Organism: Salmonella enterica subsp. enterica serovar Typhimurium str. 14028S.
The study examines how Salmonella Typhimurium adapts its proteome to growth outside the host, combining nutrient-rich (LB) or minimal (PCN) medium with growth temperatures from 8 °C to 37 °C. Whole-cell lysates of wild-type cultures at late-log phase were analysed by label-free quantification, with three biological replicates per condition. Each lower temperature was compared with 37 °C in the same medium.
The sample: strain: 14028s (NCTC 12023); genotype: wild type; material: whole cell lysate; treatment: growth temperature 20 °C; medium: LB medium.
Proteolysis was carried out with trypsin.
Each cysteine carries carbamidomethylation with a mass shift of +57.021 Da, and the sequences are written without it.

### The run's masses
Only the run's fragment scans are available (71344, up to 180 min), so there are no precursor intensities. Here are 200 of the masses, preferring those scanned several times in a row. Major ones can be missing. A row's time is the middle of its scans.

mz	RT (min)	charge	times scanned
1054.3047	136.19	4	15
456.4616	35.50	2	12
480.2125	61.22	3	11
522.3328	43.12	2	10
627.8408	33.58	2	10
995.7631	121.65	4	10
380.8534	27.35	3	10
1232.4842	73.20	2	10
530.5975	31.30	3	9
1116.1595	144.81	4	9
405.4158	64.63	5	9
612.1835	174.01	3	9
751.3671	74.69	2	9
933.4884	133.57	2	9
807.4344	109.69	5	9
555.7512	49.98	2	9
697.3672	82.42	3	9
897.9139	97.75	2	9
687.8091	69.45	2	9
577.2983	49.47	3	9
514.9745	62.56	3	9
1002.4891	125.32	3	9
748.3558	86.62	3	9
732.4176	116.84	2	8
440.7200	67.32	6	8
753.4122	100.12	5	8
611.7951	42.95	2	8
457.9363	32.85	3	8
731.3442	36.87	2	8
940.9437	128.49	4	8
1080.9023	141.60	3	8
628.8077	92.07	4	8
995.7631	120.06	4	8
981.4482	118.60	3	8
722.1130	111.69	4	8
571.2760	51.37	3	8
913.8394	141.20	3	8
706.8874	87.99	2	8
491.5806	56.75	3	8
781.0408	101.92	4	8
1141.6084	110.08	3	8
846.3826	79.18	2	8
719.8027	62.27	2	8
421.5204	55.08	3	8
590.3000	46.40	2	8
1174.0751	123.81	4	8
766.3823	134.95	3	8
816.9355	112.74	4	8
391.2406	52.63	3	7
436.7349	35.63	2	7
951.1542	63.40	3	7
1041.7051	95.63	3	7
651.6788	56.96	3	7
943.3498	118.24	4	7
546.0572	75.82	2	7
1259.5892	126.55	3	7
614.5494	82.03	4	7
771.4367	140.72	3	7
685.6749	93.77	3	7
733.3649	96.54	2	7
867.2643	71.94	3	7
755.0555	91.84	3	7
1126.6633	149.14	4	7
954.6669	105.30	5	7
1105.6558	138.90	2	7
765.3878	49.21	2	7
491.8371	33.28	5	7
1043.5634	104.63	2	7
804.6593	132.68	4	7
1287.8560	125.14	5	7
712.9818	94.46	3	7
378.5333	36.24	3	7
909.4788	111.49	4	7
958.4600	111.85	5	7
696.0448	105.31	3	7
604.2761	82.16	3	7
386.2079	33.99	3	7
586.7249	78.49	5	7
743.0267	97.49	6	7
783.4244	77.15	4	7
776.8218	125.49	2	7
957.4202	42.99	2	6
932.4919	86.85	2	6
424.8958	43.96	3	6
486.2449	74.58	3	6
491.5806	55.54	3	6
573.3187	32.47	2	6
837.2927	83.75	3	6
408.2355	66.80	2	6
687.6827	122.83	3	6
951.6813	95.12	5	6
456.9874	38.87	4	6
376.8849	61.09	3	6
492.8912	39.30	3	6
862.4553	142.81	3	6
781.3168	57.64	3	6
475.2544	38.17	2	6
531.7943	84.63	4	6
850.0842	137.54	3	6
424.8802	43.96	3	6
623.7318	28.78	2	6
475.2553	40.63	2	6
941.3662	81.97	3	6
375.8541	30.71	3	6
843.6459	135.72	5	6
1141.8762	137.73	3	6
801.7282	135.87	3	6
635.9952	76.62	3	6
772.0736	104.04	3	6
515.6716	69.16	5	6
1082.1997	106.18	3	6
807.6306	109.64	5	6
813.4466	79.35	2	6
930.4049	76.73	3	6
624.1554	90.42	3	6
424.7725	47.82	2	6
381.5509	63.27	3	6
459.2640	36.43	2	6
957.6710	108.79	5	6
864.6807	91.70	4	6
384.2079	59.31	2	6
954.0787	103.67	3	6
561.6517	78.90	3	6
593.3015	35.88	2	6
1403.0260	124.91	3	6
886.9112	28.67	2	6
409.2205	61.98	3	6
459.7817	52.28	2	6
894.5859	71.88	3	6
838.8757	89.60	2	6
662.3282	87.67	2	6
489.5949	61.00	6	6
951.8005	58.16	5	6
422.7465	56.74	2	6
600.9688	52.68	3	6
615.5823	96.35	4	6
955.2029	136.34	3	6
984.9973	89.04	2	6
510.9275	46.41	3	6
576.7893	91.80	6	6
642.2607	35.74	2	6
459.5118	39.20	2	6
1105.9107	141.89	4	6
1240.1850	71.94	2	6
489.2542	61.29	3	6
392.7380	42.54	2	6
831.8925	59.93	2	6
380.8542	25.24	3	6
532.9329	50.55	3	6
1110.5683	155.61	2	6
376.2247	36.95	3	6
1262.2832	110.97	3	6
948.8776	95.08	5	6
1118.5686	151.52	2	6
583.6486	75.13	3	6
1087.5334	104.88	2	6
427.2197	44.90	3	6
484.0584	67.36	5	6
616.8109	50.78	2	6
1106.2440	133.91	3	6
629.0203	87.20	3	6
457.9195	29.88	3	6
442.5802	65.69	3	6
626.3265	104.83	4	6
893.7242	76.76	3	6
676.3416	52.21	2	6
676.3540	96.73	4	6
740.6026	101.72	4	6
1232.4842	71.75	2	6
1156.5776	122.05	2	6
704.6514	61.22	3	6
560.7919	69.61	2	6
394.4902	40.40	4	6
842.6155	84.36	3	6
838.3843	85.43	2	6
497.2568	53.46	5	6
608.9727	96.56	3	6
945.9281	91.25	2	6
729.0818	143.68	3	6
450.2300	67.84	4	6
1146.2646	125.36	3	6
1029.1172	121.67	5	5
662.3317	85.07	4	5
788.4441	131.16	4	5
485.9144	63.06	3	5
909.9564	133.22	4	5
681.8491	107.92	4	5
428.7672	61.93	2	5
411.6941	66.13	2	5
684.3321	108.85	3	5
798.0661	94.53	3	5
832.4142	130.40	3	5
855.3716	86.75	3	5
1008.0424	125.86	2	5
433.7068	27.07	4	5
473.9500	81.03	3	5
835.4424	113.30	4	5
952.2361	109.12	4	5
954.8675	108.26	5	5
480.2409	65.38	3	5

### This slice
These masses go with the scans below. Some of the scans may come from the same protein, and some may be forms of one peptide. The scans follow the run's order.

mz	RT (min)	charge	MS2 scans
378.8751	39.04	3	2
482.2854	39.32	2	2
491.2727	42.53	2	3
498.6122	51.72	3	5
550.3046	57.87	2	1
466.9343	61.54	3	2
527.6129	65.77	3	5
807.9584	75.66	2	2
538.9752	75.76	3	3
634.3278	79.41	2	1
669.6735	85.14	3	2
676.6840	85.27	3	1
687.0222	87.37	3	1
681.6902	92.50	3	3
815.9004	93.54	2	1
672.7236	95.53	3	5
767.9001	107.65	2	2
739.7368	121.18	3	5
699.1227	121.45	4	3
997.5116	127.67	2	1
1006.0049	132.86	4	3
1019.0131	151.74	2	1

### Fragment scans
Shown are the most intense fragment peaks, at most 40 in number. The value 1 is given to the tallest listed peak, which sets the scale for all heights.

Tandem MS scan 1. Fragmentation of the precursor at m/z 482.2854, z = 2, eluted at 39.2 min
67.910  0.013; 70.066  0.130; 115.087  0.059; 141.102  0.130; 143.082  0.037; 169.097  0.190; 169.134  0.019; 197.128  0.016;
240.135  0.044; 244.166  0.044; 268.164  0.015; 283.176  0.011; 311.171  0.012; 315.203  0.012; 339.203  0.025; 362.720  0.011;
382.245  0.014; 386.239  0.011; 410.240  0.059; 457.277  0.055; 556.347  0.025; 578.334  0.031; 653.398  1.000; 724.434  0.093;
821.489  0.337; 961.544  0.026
Rank 1: AAPAPVAAAPK (confidence 0.99)
Fragment annotation: P immonium 70.066, a2 115.087, internal-AP-28 141.102, b2 143.082, internal-AP 169.097, internal-PV-28 169.134, internal-PV 197.128, b3 240.135, y2 244.166, internal-APV 268.164, a4 283.176, b4 311.171, y3 315.203, internal-APVA 339.203, y8^2 362.720, y4 386.239, internal-PVAAA 410.240, y5 457.277, y6 556.347, b7 578.334, y7 653.398, y8 724.434, y9 821.489

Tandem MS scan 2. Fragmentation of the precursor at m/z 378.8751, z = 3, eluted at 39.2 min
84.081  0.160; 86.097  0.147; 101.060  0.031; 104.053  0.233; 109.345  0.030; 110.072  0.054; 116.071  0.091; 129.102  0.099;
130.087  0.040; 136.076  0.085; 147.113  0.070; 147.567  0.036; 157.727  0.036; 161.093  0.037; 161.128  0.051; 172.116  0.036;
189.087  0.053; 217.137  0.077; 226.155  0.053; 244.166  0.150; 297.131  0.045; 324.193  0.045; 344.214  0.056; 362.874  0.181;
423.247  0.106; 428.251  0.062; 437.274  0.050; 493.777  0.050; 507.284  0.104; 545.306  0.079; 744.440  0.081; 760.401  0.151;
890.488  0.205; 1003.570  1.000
Rank 1: MIRVYNNPK (confidence 0.80)
Fragment annotation: K-17 immonium 84.081, L/I immonium 86.097, M immonium 104.053, y1-18 129.102, y1-17 130.087, Y immonium 136.076, y1 147.113, a2 217.137, y2-18 226.155, y2 244.166, y8-17^2 493.777, y7 890.488, y8 1003.570

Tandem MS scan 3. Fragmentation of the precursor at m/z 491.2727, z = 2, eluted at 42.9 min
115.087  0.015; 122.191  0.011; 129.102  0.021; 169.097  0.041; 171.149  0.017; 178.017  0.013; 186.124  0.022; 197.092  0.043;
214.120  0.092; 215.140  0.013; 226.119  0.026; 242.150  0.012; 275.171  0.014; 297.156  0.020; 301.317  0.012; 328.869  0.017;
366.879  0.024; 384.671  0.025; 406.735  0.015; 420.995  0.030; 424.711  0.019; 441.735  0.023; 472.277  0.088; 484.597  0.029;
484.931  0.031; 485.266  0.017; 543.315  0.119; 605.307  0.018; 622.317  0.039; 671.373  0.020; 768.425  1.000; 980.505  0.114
Rank 1: VNPQAPLDK (confidence 0.99)
Fragment annotation: y1-18 129.102, internal-AP 169.097, a2 186.124, b2-17 197.092, b2 214.120, internal-PQ 226.119, internal-PQA 297.156, y8^2 441.735, y4 472.277, y5 543.315, internal-PQAPLD 622.317, y6 671.373, y7 768.425

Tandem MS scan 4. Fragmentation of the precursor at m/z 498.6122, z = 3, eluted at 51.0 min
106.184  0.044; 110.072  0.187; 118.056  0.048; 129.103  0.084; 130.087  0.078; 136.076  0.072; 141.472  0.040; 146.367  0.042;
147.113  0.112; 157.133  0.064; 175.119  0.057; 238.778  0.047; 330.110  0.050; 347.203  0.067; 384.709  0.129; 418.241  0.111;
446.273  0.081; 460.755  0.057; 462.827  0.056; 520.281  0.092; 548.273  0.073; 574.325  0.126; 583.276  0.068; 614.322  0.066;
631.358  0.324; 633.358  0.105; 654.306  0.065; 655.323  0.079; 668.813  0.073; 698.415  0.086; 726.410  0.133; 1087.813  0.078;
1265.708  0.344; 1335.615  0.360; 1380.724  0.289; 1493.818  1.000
Rank 1: IDDRLIHGQVATR (confidence 0.99)
Fragment annotation: H immonium 110.072, y1 175.119, y3 347.203, y7^2 384.709, y4 446.273, b8^2 460.755, y5 574.325, y6-17 614.322, y6 631.358, y11^2 633.358, a6 698.415, b6 726.410, y11 1265.708, y12 1380.724, precursor 1493.818

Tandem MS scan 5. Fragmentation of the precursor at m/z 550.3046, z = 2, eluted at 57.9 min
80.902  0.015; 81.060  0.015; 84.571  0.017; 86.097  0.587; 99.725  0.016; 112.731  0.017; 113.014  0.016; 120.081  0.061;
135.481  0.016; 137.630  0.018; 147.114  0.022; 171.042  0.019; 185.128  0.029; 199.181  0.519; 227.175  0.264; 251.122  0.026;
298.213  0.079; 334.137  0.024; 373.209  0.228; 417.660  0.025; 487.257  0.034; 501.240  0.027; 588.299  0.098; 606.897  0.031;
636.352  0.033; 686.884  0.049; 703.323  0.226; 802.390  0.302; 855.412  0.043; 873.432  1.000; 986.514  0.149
Rank 1: ILAVDTNPEK (confidence 0.99)
Fragment annotation: L/I immonium 86.097, y1 147.114, internal-LA 185.128, a2 199.181, b2 227.175, b3 298.213, y3 373.209, y4 487.257, y5 588.299, y6 703.323, y7 802.390, y8-18 855.412, y8 873.432, y9 986.514

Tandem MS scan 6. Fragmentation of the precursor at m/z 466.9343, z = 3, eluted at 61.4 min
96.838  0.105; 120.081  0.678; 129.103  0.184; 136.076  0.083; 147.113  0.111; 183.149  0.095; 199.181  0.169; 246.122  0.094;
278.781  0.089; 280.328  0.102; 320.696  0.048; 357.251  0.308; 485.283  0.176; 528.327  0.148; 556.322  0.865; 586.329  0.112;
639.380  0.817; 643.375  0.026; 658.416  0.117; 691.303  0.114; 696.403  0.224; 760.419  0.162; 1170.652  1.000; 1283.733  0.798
Rank 1: SRAAVAFGPGQPLK (confidence 0.90)
Fragment annotation: F immonium 120.081, y1-18 129.103, y1 147.113, y3 357.251, b5 485.283, a6 528.327, b6 556.322, y6 639.380, y7 696.403, b8 760.419

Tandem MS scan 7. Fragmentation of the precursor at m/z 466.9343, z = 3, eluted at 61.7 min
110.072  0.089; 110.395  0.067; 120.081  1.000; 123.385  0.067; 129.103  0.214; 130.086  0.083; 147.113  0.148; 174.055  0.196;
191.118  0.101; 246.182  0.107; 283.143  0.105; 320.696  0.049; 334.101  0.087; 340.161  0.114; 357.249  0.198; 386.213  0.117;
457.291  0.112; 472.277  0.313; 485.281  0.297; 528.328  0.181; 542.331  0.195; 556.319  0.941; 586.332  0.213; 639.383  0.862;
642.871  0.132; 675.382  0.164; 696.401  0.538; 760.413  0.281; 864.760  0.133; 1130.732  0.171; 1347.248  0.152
Same precursor as scan 6 and at about the same time. Recurring here: that scan's b5, b6, b8, y1, y3, y6 and y7.
Rank 1: SRAAVAFGPGQPLK (confidence 0.99)
Fragment annotation: F immonium 120.081, y1-18 129.103, y1-17 130.086, y1 147.113, internal-GPGQ 340.161, y3 357.249, b4 386.213, a5 457.291, b5 485.281, a6 528.328, y5 542.331, b6 556.319, y6 639.383, y7 696.401, b8 760.413

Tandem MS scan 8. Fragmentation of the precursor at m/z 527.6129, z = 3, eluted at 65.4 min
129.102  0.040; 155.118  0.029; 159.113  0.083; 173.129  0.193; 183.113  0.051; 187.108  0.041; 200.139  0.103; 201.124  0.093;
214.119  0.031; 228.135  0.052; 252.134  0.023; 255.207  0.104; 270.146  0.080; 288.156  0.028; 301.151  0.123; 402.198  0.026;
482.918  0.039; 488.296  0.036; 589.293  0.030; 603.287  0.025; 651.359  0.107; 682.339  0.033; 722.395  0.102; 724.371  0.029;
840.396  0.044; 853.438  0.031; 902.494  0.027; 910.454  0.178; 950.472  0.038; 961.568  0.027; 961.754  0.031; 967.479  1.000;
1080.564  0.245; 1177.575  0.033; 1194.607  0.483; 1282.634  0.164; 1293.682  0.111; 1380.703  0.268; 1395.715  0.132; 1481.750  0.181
Rank 1: VTSVNIGGMAYRQGK (confidence 0.99)
Fragment annotation: y1-18 129.102, a2 173.129, b2-18 183.113, y2-17 187.108, internal-NI-28 200.139, b2 201.124, internal-VN 214.119, internal-NI 228.135, b3-18 270.146, b3 288.156, internal-SVN 301.151, internal-TSVN 402.198, y4 488.296, y11-17^2 589.293, y5 651.359, y13-17^2 682.339, y6 722.395, y7 853.438, y8 910.454, y9 967.479, y10 1080.564, y11-17 1177.575, y11 1194.607, y12 1293.682, y13 1380.703, y14 1481.750

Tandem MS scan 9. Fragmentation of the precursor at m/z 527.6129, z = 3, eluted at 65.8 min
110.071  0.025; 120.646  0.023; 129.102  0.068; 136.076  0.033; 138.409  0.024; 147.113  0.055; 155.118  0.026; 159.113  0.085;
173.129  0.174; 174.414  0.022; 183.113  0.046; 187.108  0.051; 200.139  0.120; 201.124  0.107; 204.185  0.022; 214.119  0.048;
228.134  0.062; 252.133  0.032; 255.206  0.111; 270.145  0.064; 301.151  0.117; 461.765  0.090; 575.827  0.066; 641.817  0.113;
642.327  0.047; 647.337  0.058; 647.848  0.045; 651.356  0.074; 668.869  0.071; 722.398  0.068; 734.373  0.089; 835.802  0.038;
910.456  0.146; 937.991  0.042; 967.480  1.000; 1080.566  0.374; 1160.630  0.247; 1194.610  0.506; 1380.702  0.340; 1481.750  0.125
Same precursor as scan 8 and at about the same time. The peaks in common include scan 8's y5, y6, y8, y9, y10, y11, y13 and y14.
Rank 1: VTSVNIGGMAYRQGK (confidence 0.99)
Fragment annotation: y1-18 129.102, Y immonium 136.076, y1 147.113, a2 173.129, b2-18 183.113, y2-17 187.108, internal-NI-28 200.139, b2 201.124, internal-VN 214.119, internal-NI 228.134, b3-18 270.145, internal-SVN 301.151, y12^2 647.337, y5 651.356, y6 722.398, y8 910.456, y9 967.480, y10 1080.566, y11 1194.610, y13 1380.702, y14 1481.750

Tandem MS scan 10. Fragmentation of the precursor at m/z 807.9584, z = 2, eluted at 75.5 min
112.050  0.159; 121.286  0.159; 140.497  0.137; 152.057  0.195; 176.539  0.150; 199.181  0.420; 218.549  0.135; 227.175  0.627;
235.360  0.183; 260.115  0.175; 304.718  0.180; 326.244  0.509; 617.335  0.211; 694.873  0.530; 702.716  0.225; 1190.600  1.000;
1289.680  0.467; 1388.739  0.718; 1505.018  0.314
Rank 1: IIVVSDEVAADTVRK (confidence 0.60)
Fragment annotation: a2 199.181, b2 227.175, b3 326.244, y13^2 694.873, y11 1190.600, y12 1289.680, y13 1388.739

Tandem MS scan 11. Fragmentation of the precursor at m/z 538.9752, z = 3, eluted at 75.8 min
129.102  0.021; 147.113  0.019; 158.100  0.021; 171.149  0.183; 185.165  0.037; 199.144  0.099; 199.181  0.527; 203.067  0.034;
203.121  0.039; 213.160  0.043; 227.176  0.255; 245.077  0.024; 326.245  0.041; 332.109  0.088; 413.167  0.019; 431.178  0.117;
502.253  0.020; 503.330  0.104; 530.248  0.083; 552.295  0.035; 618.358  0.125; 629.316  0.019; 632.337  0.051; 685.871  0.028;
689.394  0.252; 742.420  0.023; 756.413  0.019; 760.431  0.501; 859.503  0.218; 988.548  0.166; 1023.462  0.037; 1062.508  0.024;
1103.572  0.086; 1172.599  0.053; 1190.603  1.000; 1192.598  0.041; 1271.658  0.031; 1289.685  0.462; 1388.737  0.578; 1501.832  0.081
Rank 1: IIVVSDEVAADTVRK (confidence 0.99)
Fragment annotation: y1-18 129.102, y1 147.113, internal-VV-28 171.149, internal-IV-28 185.165, internal-VV 199.144, a2 199.181, internal-SD 203.067, internal-IV 213.160, b2 227.176, internal-DE 245.077, b3 326.245, internal-SDE 332.109, internal-VSDE 431.178, y4 503.330, y10^2 552.295, y5 618.358, y13-18^2 685.871, y6 689.394, y7-18 742.420, b7 756.413, y7 760.431, y8 859.503, y9 988.548, y10 1103.572, y11-18 1172.599, y11 1190.603, y12-18 1271.658, y12 1289.685, y13 1388.737, y14 1501.832

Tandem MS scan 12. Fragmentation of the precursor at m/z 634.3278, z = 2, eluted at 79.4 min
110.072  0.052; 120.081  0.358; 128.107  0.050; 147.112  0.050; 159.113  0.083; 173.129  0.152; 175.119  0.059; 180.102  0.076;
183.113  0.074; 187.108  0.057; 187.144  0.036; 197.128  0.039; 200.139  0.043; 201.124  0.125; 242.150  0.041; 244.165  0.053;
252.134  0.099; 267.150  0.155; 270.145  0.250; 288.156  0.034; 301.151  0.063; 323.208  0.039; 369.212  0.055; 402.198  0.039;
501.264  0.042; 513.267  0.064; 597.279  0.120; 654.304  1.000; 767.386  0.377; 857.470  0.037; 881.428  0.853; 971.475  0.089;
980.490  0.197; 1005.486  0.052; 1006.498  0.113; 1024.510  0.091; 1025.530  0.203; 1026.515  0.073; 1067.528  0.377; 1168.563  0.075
Against scan 8, the neutral mass is about 313.18 Da lighter. Shared peaks include that scan's b2 and b3. Moved by the same mass: that scan's y4 to 175.119 (y1 here), y8 to 597.279 (y5 here), y9 to 654.304 (y6 here), y10 to 767.386 (y7 here), y11 to 881.428 (y8 here).
Rank 1: VTSVNIGGMAYR (confidence 0.99)
Fragment annotation: internal-SV-28 159.113, a2 173.129, y1 175.119, b2-18 183.113, internal-SV 187.108, b2 201.124, b3-18 270.145, b3 288.156, internal-SVN 301.151, b4-18 369.212, internal-TSVN 402.198, b5 501.264, y5 597.279, y6 654.304, y7 767.386, y8 881.428, y9 980.490, y10 1067.528, y11 1168.563

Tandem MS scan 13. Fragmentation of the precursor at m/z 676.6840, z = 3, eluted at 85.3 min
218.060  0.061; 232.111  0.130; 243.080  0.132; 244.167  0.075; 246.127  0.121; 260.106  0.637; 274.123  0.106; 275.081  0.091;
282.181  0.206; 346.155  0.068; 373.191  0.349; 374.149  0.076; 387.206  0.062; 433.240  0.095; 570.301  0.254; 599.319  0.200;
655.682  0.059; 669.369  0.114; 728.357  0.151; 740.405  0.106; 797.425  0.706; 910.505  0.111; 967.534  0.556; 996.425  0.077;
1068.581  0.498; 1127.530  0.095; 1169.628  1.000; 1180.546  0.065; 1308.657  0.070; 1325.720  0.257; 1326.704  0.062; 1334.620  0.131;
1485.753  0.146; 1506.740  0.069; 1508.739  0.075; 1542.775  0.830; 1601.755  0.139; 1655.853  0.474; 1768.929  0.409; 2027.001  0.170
Rank 1: VCLLGCGVTTGIGAVHNTAK (confidence 0.99)
Fragment annotation: internal-GC 218.060, a2 232.111, internal-CL-28 246.127, b2 260.106, internal-CL 274.123, internal-GCG 275.081, b3 373.191, internal-GCGV 374.149, internal-CLL 387.206, y4 433.240, y5 570.301, y6 669.369, y7 740.405, y8 797.425, y9 910.505, y10 967.534, y11 1068.581, y12 1169.628, y14 1325.720, y15 1485.753, y16 1542.775, y17 1655.853, y18 1768.929

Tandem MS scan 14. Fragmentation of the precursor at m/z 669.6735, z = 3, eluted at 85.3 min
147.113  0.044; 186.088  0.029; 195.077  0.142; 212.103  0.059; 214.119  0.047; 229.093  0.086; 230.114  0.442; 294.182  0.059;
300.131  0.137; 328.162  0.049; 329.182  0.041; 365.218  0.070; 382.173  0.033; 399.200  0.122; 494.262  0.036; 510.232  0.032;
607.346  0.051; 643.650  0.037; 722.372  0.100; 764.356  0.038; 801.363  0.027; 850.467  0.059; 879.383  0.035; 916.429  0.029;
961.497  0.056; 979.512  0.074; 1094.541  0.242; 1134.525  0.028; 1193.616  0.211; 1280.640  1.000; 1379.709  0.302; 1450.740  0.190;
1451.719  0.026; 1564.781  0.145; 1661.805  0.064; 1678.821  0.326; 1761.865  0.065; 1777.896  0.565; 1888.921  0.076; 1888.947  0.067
Rank 1: TQVNNAVSVDEKDIEAFK (confidence 0.99)
Fragment annotation: y1 147.113, internal-NA 186.088, b2-18 212.103, internal-VN 214.119, internal-NN 229.093, b2 230.114, y2 294.182, internal-NNA 300.131, internal-VNN 328.162, b3 329.182, y3 365.218, internal-VNNA 399.200, y4 494.262, y5 607.346, y6 722.372, y7 850.467, y8-18 961.497, y8 979.512, y9 1094.541, y10 1193.616, y11 1280.640, y12 1379.709, y13 1450.740, y14 1564.781, y15-17 1661.805, y15 1678.821, y16 1777.896, y17-17 1888.921

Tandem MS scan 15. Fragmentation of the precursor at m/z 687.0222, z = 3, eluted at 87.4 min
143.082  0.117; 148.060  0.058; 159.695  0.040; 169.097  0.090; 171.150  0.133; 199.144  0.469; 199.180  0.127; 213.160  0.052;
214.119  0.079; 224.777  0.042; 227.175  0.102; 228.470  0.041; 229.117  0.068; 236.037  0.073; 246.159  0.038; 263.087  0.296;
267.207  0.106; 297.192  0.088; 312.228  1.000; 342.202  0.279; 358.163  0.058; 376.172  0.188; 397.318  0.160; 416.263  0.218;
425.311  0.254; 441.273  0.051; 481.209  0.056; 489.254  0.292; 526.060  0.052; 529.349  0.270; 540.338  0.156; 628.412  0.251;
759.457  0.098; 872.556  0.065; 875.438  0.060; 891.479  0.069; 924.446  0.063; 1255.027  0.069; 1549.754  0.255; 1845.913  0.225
Rank 1: AAAPAKPM(+15.99)GPNDYMVIGLAR (confidence 0.80); or AAAPAKPMGPNDYM(+15.99)VIGLAR (confidence 0.05)
Fragment annotation for the leading candidate: b2 143.082, b3 214.119, y2 246.159, internal-PAK 297.192, y4 416.263, y5 529.349, y6 628.412, y7 759.457, y14 1549.754

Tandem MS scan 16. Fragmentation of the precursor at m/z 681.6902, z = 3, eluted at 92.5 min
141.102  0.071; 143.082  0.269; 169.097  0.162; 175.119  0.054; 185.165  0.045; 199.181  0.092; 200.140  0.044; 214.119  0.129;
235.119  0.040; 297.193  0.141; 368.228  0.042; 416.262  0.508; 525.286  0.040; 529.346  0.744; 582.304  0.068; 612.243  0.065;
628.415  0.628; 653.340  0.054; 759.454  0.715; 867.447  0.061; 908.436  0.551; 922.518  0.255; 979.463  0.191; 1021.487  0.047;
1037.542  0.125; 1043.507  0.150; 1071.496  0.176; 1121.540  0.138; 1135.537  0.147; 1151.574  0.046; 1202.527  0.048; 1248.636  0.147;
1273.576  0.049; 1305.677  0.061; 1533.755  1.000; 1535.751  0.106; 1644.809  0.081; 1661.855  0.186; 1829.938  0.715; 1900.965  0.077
Rank 1: AAAPAKPMGPNDYMVIGLAR (confidence 0.99)
Fragment annotation: internal-AP-28 141.102, b2 143.082, internal-AP 169.097, y1 175.119, internal-AK 200.140, b3 214.119, internal-PAK 297.193, internal-APAK 368.228, y4 416.262, internal-PAKPM 525.286, y5 529.346, internal-PAKPMG 582.304, internal-PMGPND 612.243, y6 628.415, y12^2 653.340, y7 759.454, y8 922.518, y9 1037.542, b12 1121.540, y11 1248.636, y14 1533.755, y15 1661.855, y17 1829.938, y18 1900.965

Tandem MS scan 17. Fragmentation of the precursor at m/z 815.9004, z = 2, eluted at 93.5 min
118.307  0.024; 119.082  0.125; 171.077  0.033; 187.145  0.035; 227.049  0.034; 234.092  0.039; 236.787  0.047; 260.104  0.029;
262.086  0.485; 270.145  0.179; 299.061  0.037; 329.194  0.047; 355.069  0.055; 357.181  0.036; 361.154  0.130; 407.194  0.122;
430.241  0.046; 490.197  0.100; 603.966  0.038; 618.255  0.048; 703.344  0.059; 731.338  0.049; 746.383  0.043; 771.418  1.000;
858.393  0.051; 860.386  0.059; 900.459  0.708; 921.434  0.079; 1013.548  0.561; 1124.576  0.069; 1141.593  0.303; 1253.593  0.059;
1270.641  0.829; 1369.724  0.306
Rank 1: TCVEQLEPLMTGPR (confidence 0.99)
Fragment annotation: a2 234.092, internal-CV 260.104, b2 262.086, y3 329.194, b3 361.154, y4 430.241, b4 490.197, b5 618.255, a6 703.344, b6 731.338, y7 771.418, b7 860.386, y8 900.459, y9 1013.548, y10-17 1124.576, y10 1141.593, y11 1270.641, y12 1369.724

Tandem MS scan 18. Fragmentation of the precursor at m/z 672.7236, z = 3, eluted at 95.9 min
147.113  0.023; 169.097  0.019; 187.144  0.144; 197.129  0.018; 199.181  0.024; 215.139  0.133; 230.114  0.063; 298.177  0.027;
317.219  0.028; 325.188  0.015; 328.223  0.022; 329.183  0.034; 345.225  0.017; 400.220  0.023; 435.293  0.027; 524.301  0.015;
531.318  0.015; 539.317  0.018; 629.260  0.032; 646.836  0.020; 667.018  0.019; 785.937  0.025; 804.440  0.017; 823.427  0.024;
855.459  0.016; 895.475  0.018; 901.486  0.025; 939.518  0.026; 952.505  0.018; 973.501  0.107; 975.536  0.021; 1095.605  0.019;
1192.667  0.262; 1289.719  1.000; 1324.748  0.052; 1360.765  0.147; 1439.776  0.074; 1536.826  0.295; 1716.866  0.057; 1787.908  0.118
Rank 1: TLLTQVAPPGVTAHVVDVAK (confidence 0.99)
Fragment annotation: y1 147.113, internal-AP 169.097, a2 187.144, b2-18 197.129, b2 215.139, internal-TQ 230.114, y3 317.219, b3 328.223, internal-TQV 329.183, internal-TQVA 400.220, y5 531.318, b5-18 539.317, y16-17^2 785.937, y9 939.518, y11 1095.605, y12 1192.667, y13 1289.719, y14 1360.765

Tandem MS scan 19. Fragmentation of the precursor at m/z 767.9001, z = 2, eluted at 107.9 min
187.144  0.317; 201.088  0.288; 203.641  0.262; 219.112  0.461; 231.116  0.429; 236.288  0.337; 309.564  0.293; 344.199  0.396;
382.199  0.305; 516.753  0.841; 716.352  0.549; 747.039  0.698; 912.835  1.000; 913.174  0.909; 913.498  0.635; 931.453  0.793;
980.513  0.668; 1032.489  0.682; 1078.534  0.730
Rank 1: VMLLFTNPTDVER (confidence 0.90)
Fragment annotation: b2 231.116, b3 344.199, y6 716.352, y8 931.453, y9 1078.534

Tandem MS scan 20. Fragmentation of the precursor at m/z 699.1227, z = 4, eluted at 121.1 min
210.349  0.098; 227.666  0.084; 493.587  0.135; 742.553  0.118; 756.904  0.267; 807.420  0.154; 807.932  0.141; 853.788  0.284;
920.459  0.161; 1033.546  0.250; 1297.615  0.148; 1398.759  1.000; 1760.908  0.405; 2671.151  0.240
Rank 1: YAGERVMLLFTNPTDVERIVEGGVK (confidence 0.90)
Fragment annotation: y14^2 756.904, y15^2 807.420, y23^3 853.788, b8 920.459, b9 1033.546, y13 1398.759, y16 1760.908

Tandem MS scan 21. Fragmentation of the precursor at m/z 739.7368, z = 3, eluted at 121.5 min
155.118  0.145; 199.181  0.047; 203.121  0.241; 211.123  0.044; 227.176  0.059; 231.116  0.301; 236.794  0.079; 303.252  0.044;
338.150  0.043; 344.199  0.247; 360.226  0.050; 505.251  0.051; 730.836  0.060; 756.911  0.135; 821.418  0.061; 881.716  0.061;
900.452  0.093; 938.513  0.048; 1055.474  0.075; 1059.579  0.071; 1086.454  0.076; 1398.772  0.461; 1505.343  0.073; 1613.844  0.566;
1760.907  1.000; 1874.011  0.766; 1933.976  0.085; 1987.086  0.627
Against scan 20, this peptide measures about 576.27 Da lighter. The peaks in common include that scan's y13, y14^2 and y16.
Rank 1: VMLLFTNPTDVERIVEGGVK (confidence 0.90)
Fragment annotation: internal-LL-28 199.181, a2 203.121, internal-LL 227.176, b2 231.116, b3 344.199, y4 360.226, y14^2 756.911, y19^2 1059.579, y13 1398.772, y15 1613.844, y16 1760.907, y17 1874.011, y18 1987.086

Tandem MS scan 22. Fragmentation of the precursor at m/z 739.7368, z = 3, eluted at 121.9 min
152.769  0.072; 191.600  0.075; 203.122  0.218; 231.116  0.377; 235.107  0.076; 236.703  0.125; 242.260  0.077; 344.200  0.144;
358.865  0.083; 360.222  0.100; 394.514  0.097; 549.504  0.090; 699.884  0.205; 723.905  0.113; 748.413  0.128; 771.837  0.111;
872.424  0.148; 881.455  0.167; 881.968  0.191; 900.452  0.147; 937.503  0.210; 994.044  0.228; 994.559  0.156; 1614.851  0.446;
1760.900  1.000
Same precursor as scan 21 and at about the same time. Shared peaks include that scan's b2, b3, y4 and y16.
Rank 1: VMLLFTNPTDVERIVEGGVK (confidence 0.90)
Fragment annotation: a2 203.122, b2 231.116, b3 344.200, y4 360.222, y13^2 699.884, y17^2 937.503, y18^2 994.044, y16 1760.900

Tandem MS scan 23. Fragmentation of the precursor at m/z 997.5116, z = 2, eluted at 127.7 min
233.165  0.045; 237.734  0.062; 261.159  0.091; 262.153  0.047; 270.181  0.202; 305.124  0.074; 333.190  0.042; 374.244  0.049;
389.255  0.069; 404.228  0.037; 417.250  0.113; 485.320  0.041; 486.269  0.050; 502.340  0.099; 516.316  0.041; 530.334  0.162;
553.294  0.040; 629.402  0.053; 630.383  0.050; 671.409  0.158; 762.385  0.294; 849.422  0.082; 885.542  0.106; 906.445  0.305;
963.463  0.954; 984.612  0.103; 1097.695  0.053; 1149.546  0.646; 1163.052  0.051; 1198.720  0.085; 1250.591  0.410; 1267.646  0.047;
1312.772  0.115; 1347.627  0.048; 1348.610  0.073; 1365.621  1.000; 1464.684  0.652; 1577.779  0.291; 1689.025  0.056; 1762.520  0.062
Rank 1: GVLFLVDTWGGSPFNAASR (confidence 0.99)
Fragment annotation: internal-LF-28 233.165, internal-LF 261.159, y2 262.153, b3 270.181, y3 333.190, internal-LFL 374.244, a4 389.255, y4 404.228, b4 417.250, a5 502.340, b5 530.334, b6 629.402, y7 762.385, y8 849.422, y9 906.445, y10 963.463, y11 1149.546, y12 1250.591, y13-17 1348.610, y13 1365.621, y14 1464.684, y15 1577.779

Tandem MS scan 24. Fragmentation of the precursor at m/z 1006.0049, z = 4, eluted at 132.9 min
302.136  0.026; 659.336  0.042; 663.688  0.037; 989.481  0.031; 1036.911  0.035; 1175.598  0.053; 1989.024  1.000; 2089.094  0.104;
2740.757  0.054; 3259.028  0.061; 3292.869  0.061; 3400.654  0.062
Rank 1: TAEMLLGEQENVGWIDFVPGENAETLIEKYNAQLAK (confidence 0.60)
Fragment annotation: b3 302.136, b6 659.336, y18^3 663.688, y21^2 1175.598, y18 1989.024

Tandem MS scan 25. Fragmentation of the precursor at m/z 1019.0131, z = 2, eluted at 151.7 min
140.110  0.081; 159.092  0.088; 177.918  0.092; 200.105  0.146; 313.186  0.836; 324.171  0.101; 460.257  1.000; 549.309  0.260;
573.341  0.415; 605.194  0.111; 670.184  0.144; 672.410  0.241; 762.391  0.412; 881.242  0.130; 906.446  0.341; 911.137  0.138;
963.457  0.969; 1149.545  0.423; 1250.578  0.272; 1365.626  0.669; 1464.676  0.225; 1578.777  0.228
Compared with scan 23, the neutral mass is about 43.00 Da heavier. The peaks in common include scan 23's y7, y9, y10, y11, y12, y13 and y14. Shifted by that mass: scan 23's b3 to 313.186, b4 to 460.257, b5 to 573.341, b6 to 672.410.
Rank 1: (+43.01)-GVLFLVDTWGGSPFNAASR (confidence 0.90)
Fragment annotation: W immonium 159.092, b2 200.105, b3 313.186, b4 460.257, b5 573.341, b6 672.410, y7 762.391, y9 906.446, y10 963.457, y11 1149.545, y12 1250.578, y13 1365.626, y14 1464.676

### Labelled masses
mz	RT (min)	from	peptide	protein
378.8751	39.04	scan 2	MIRVYNNPK (uncertain)	manX, if the peptide is right
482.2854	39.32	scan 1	AAPAPVAAAPK	manX
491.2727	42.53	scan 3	VNPQAPLDK	S-(hydroxymethyl)glutathione dehydrogenase (A0A0F6B1Q3)
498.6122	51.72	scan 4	IDDRLIHGQVATR	manX
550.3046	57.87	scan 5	ILAVDTNPEK	S-(hydroxymethyl)glutathione dehydrogenase (A0A0F6B1Q3)
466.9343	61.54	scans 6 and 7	SRAAVAFGPGQPLK	S-(hydroxymethyl)glutathione dehydrogenase (A0A0F6B1Q3)
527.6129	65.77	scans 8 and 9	VTSVNIGGMAYRQGK	manX
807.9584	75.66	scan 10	IIVVSDEVAADTVRK (uncertain)	manX, if the peptide is right
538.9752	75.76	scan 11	IIVVSDEVAADTVRK	manX
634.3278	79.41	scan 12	VTSVNIGGMAYR	manX
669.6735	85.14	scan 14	TQVNNAVSVDEKDIEAFK	manX
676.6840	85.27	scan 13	VCLLGCGVTTGIGAVHNTAK	S-(hydroxymethyl)glutathione dehydrogenase (A0A0F6B1Q3)
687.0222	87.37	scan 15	AAAPAKPM(+15.99)GPNDYMVIGLAR (site uncertain)	manX
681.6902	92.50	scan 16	AAAPAKPMGPNDYMVIGLAR	manX
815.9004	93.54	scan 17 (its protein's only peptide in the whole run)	TCVEQLEPLMTGPR	lsrG (rests on one peptide)
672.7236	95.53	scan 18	TLLTQVAPPGVTAHVVDVAK	manX
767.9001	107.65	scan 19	VMLLFTNPTDVER	manX
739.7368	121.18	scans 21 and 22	VMLLFTNPTDVERIVEGGVK	manX
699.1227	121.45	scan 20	YAGERVMLLFTNPTDVERIVEGGVK	manX
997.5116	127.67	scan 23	GVLFLVDTWGGSPFNAASR	manX
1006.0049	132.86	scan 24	TAEMLLGEQENVGWIDFVPGENAETLIEKYNAQLAK (uncertain)	manX, if the peptide is right
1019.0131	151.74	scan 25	(+43.01)-GVLFLVDTWGGSPFNAASR	manX

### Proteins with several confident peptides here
- Scans 1, 4, 8, 9, 11, 12, 14, 15, 16, 18, 19, 20, 21, 22, 23 and 25: 12 peptides of PTS system mannose-specific EIIAB component (manX, A0A0F6B2D7). These scans cover residues 61-79, 137-180, 190-224 and 234-291 of its 322 residues. Scans 2, 10 and 24 may belong here too.
- Scans 3, 5, 6, 7 and 13: 4 peptides of S-(hydroxymethyl)glutathione dehydrogenase (STM14_1968, A0A0F6B1Q3). These scans cover residues 3-16, 155-183 and 214-223 of its 372 residues.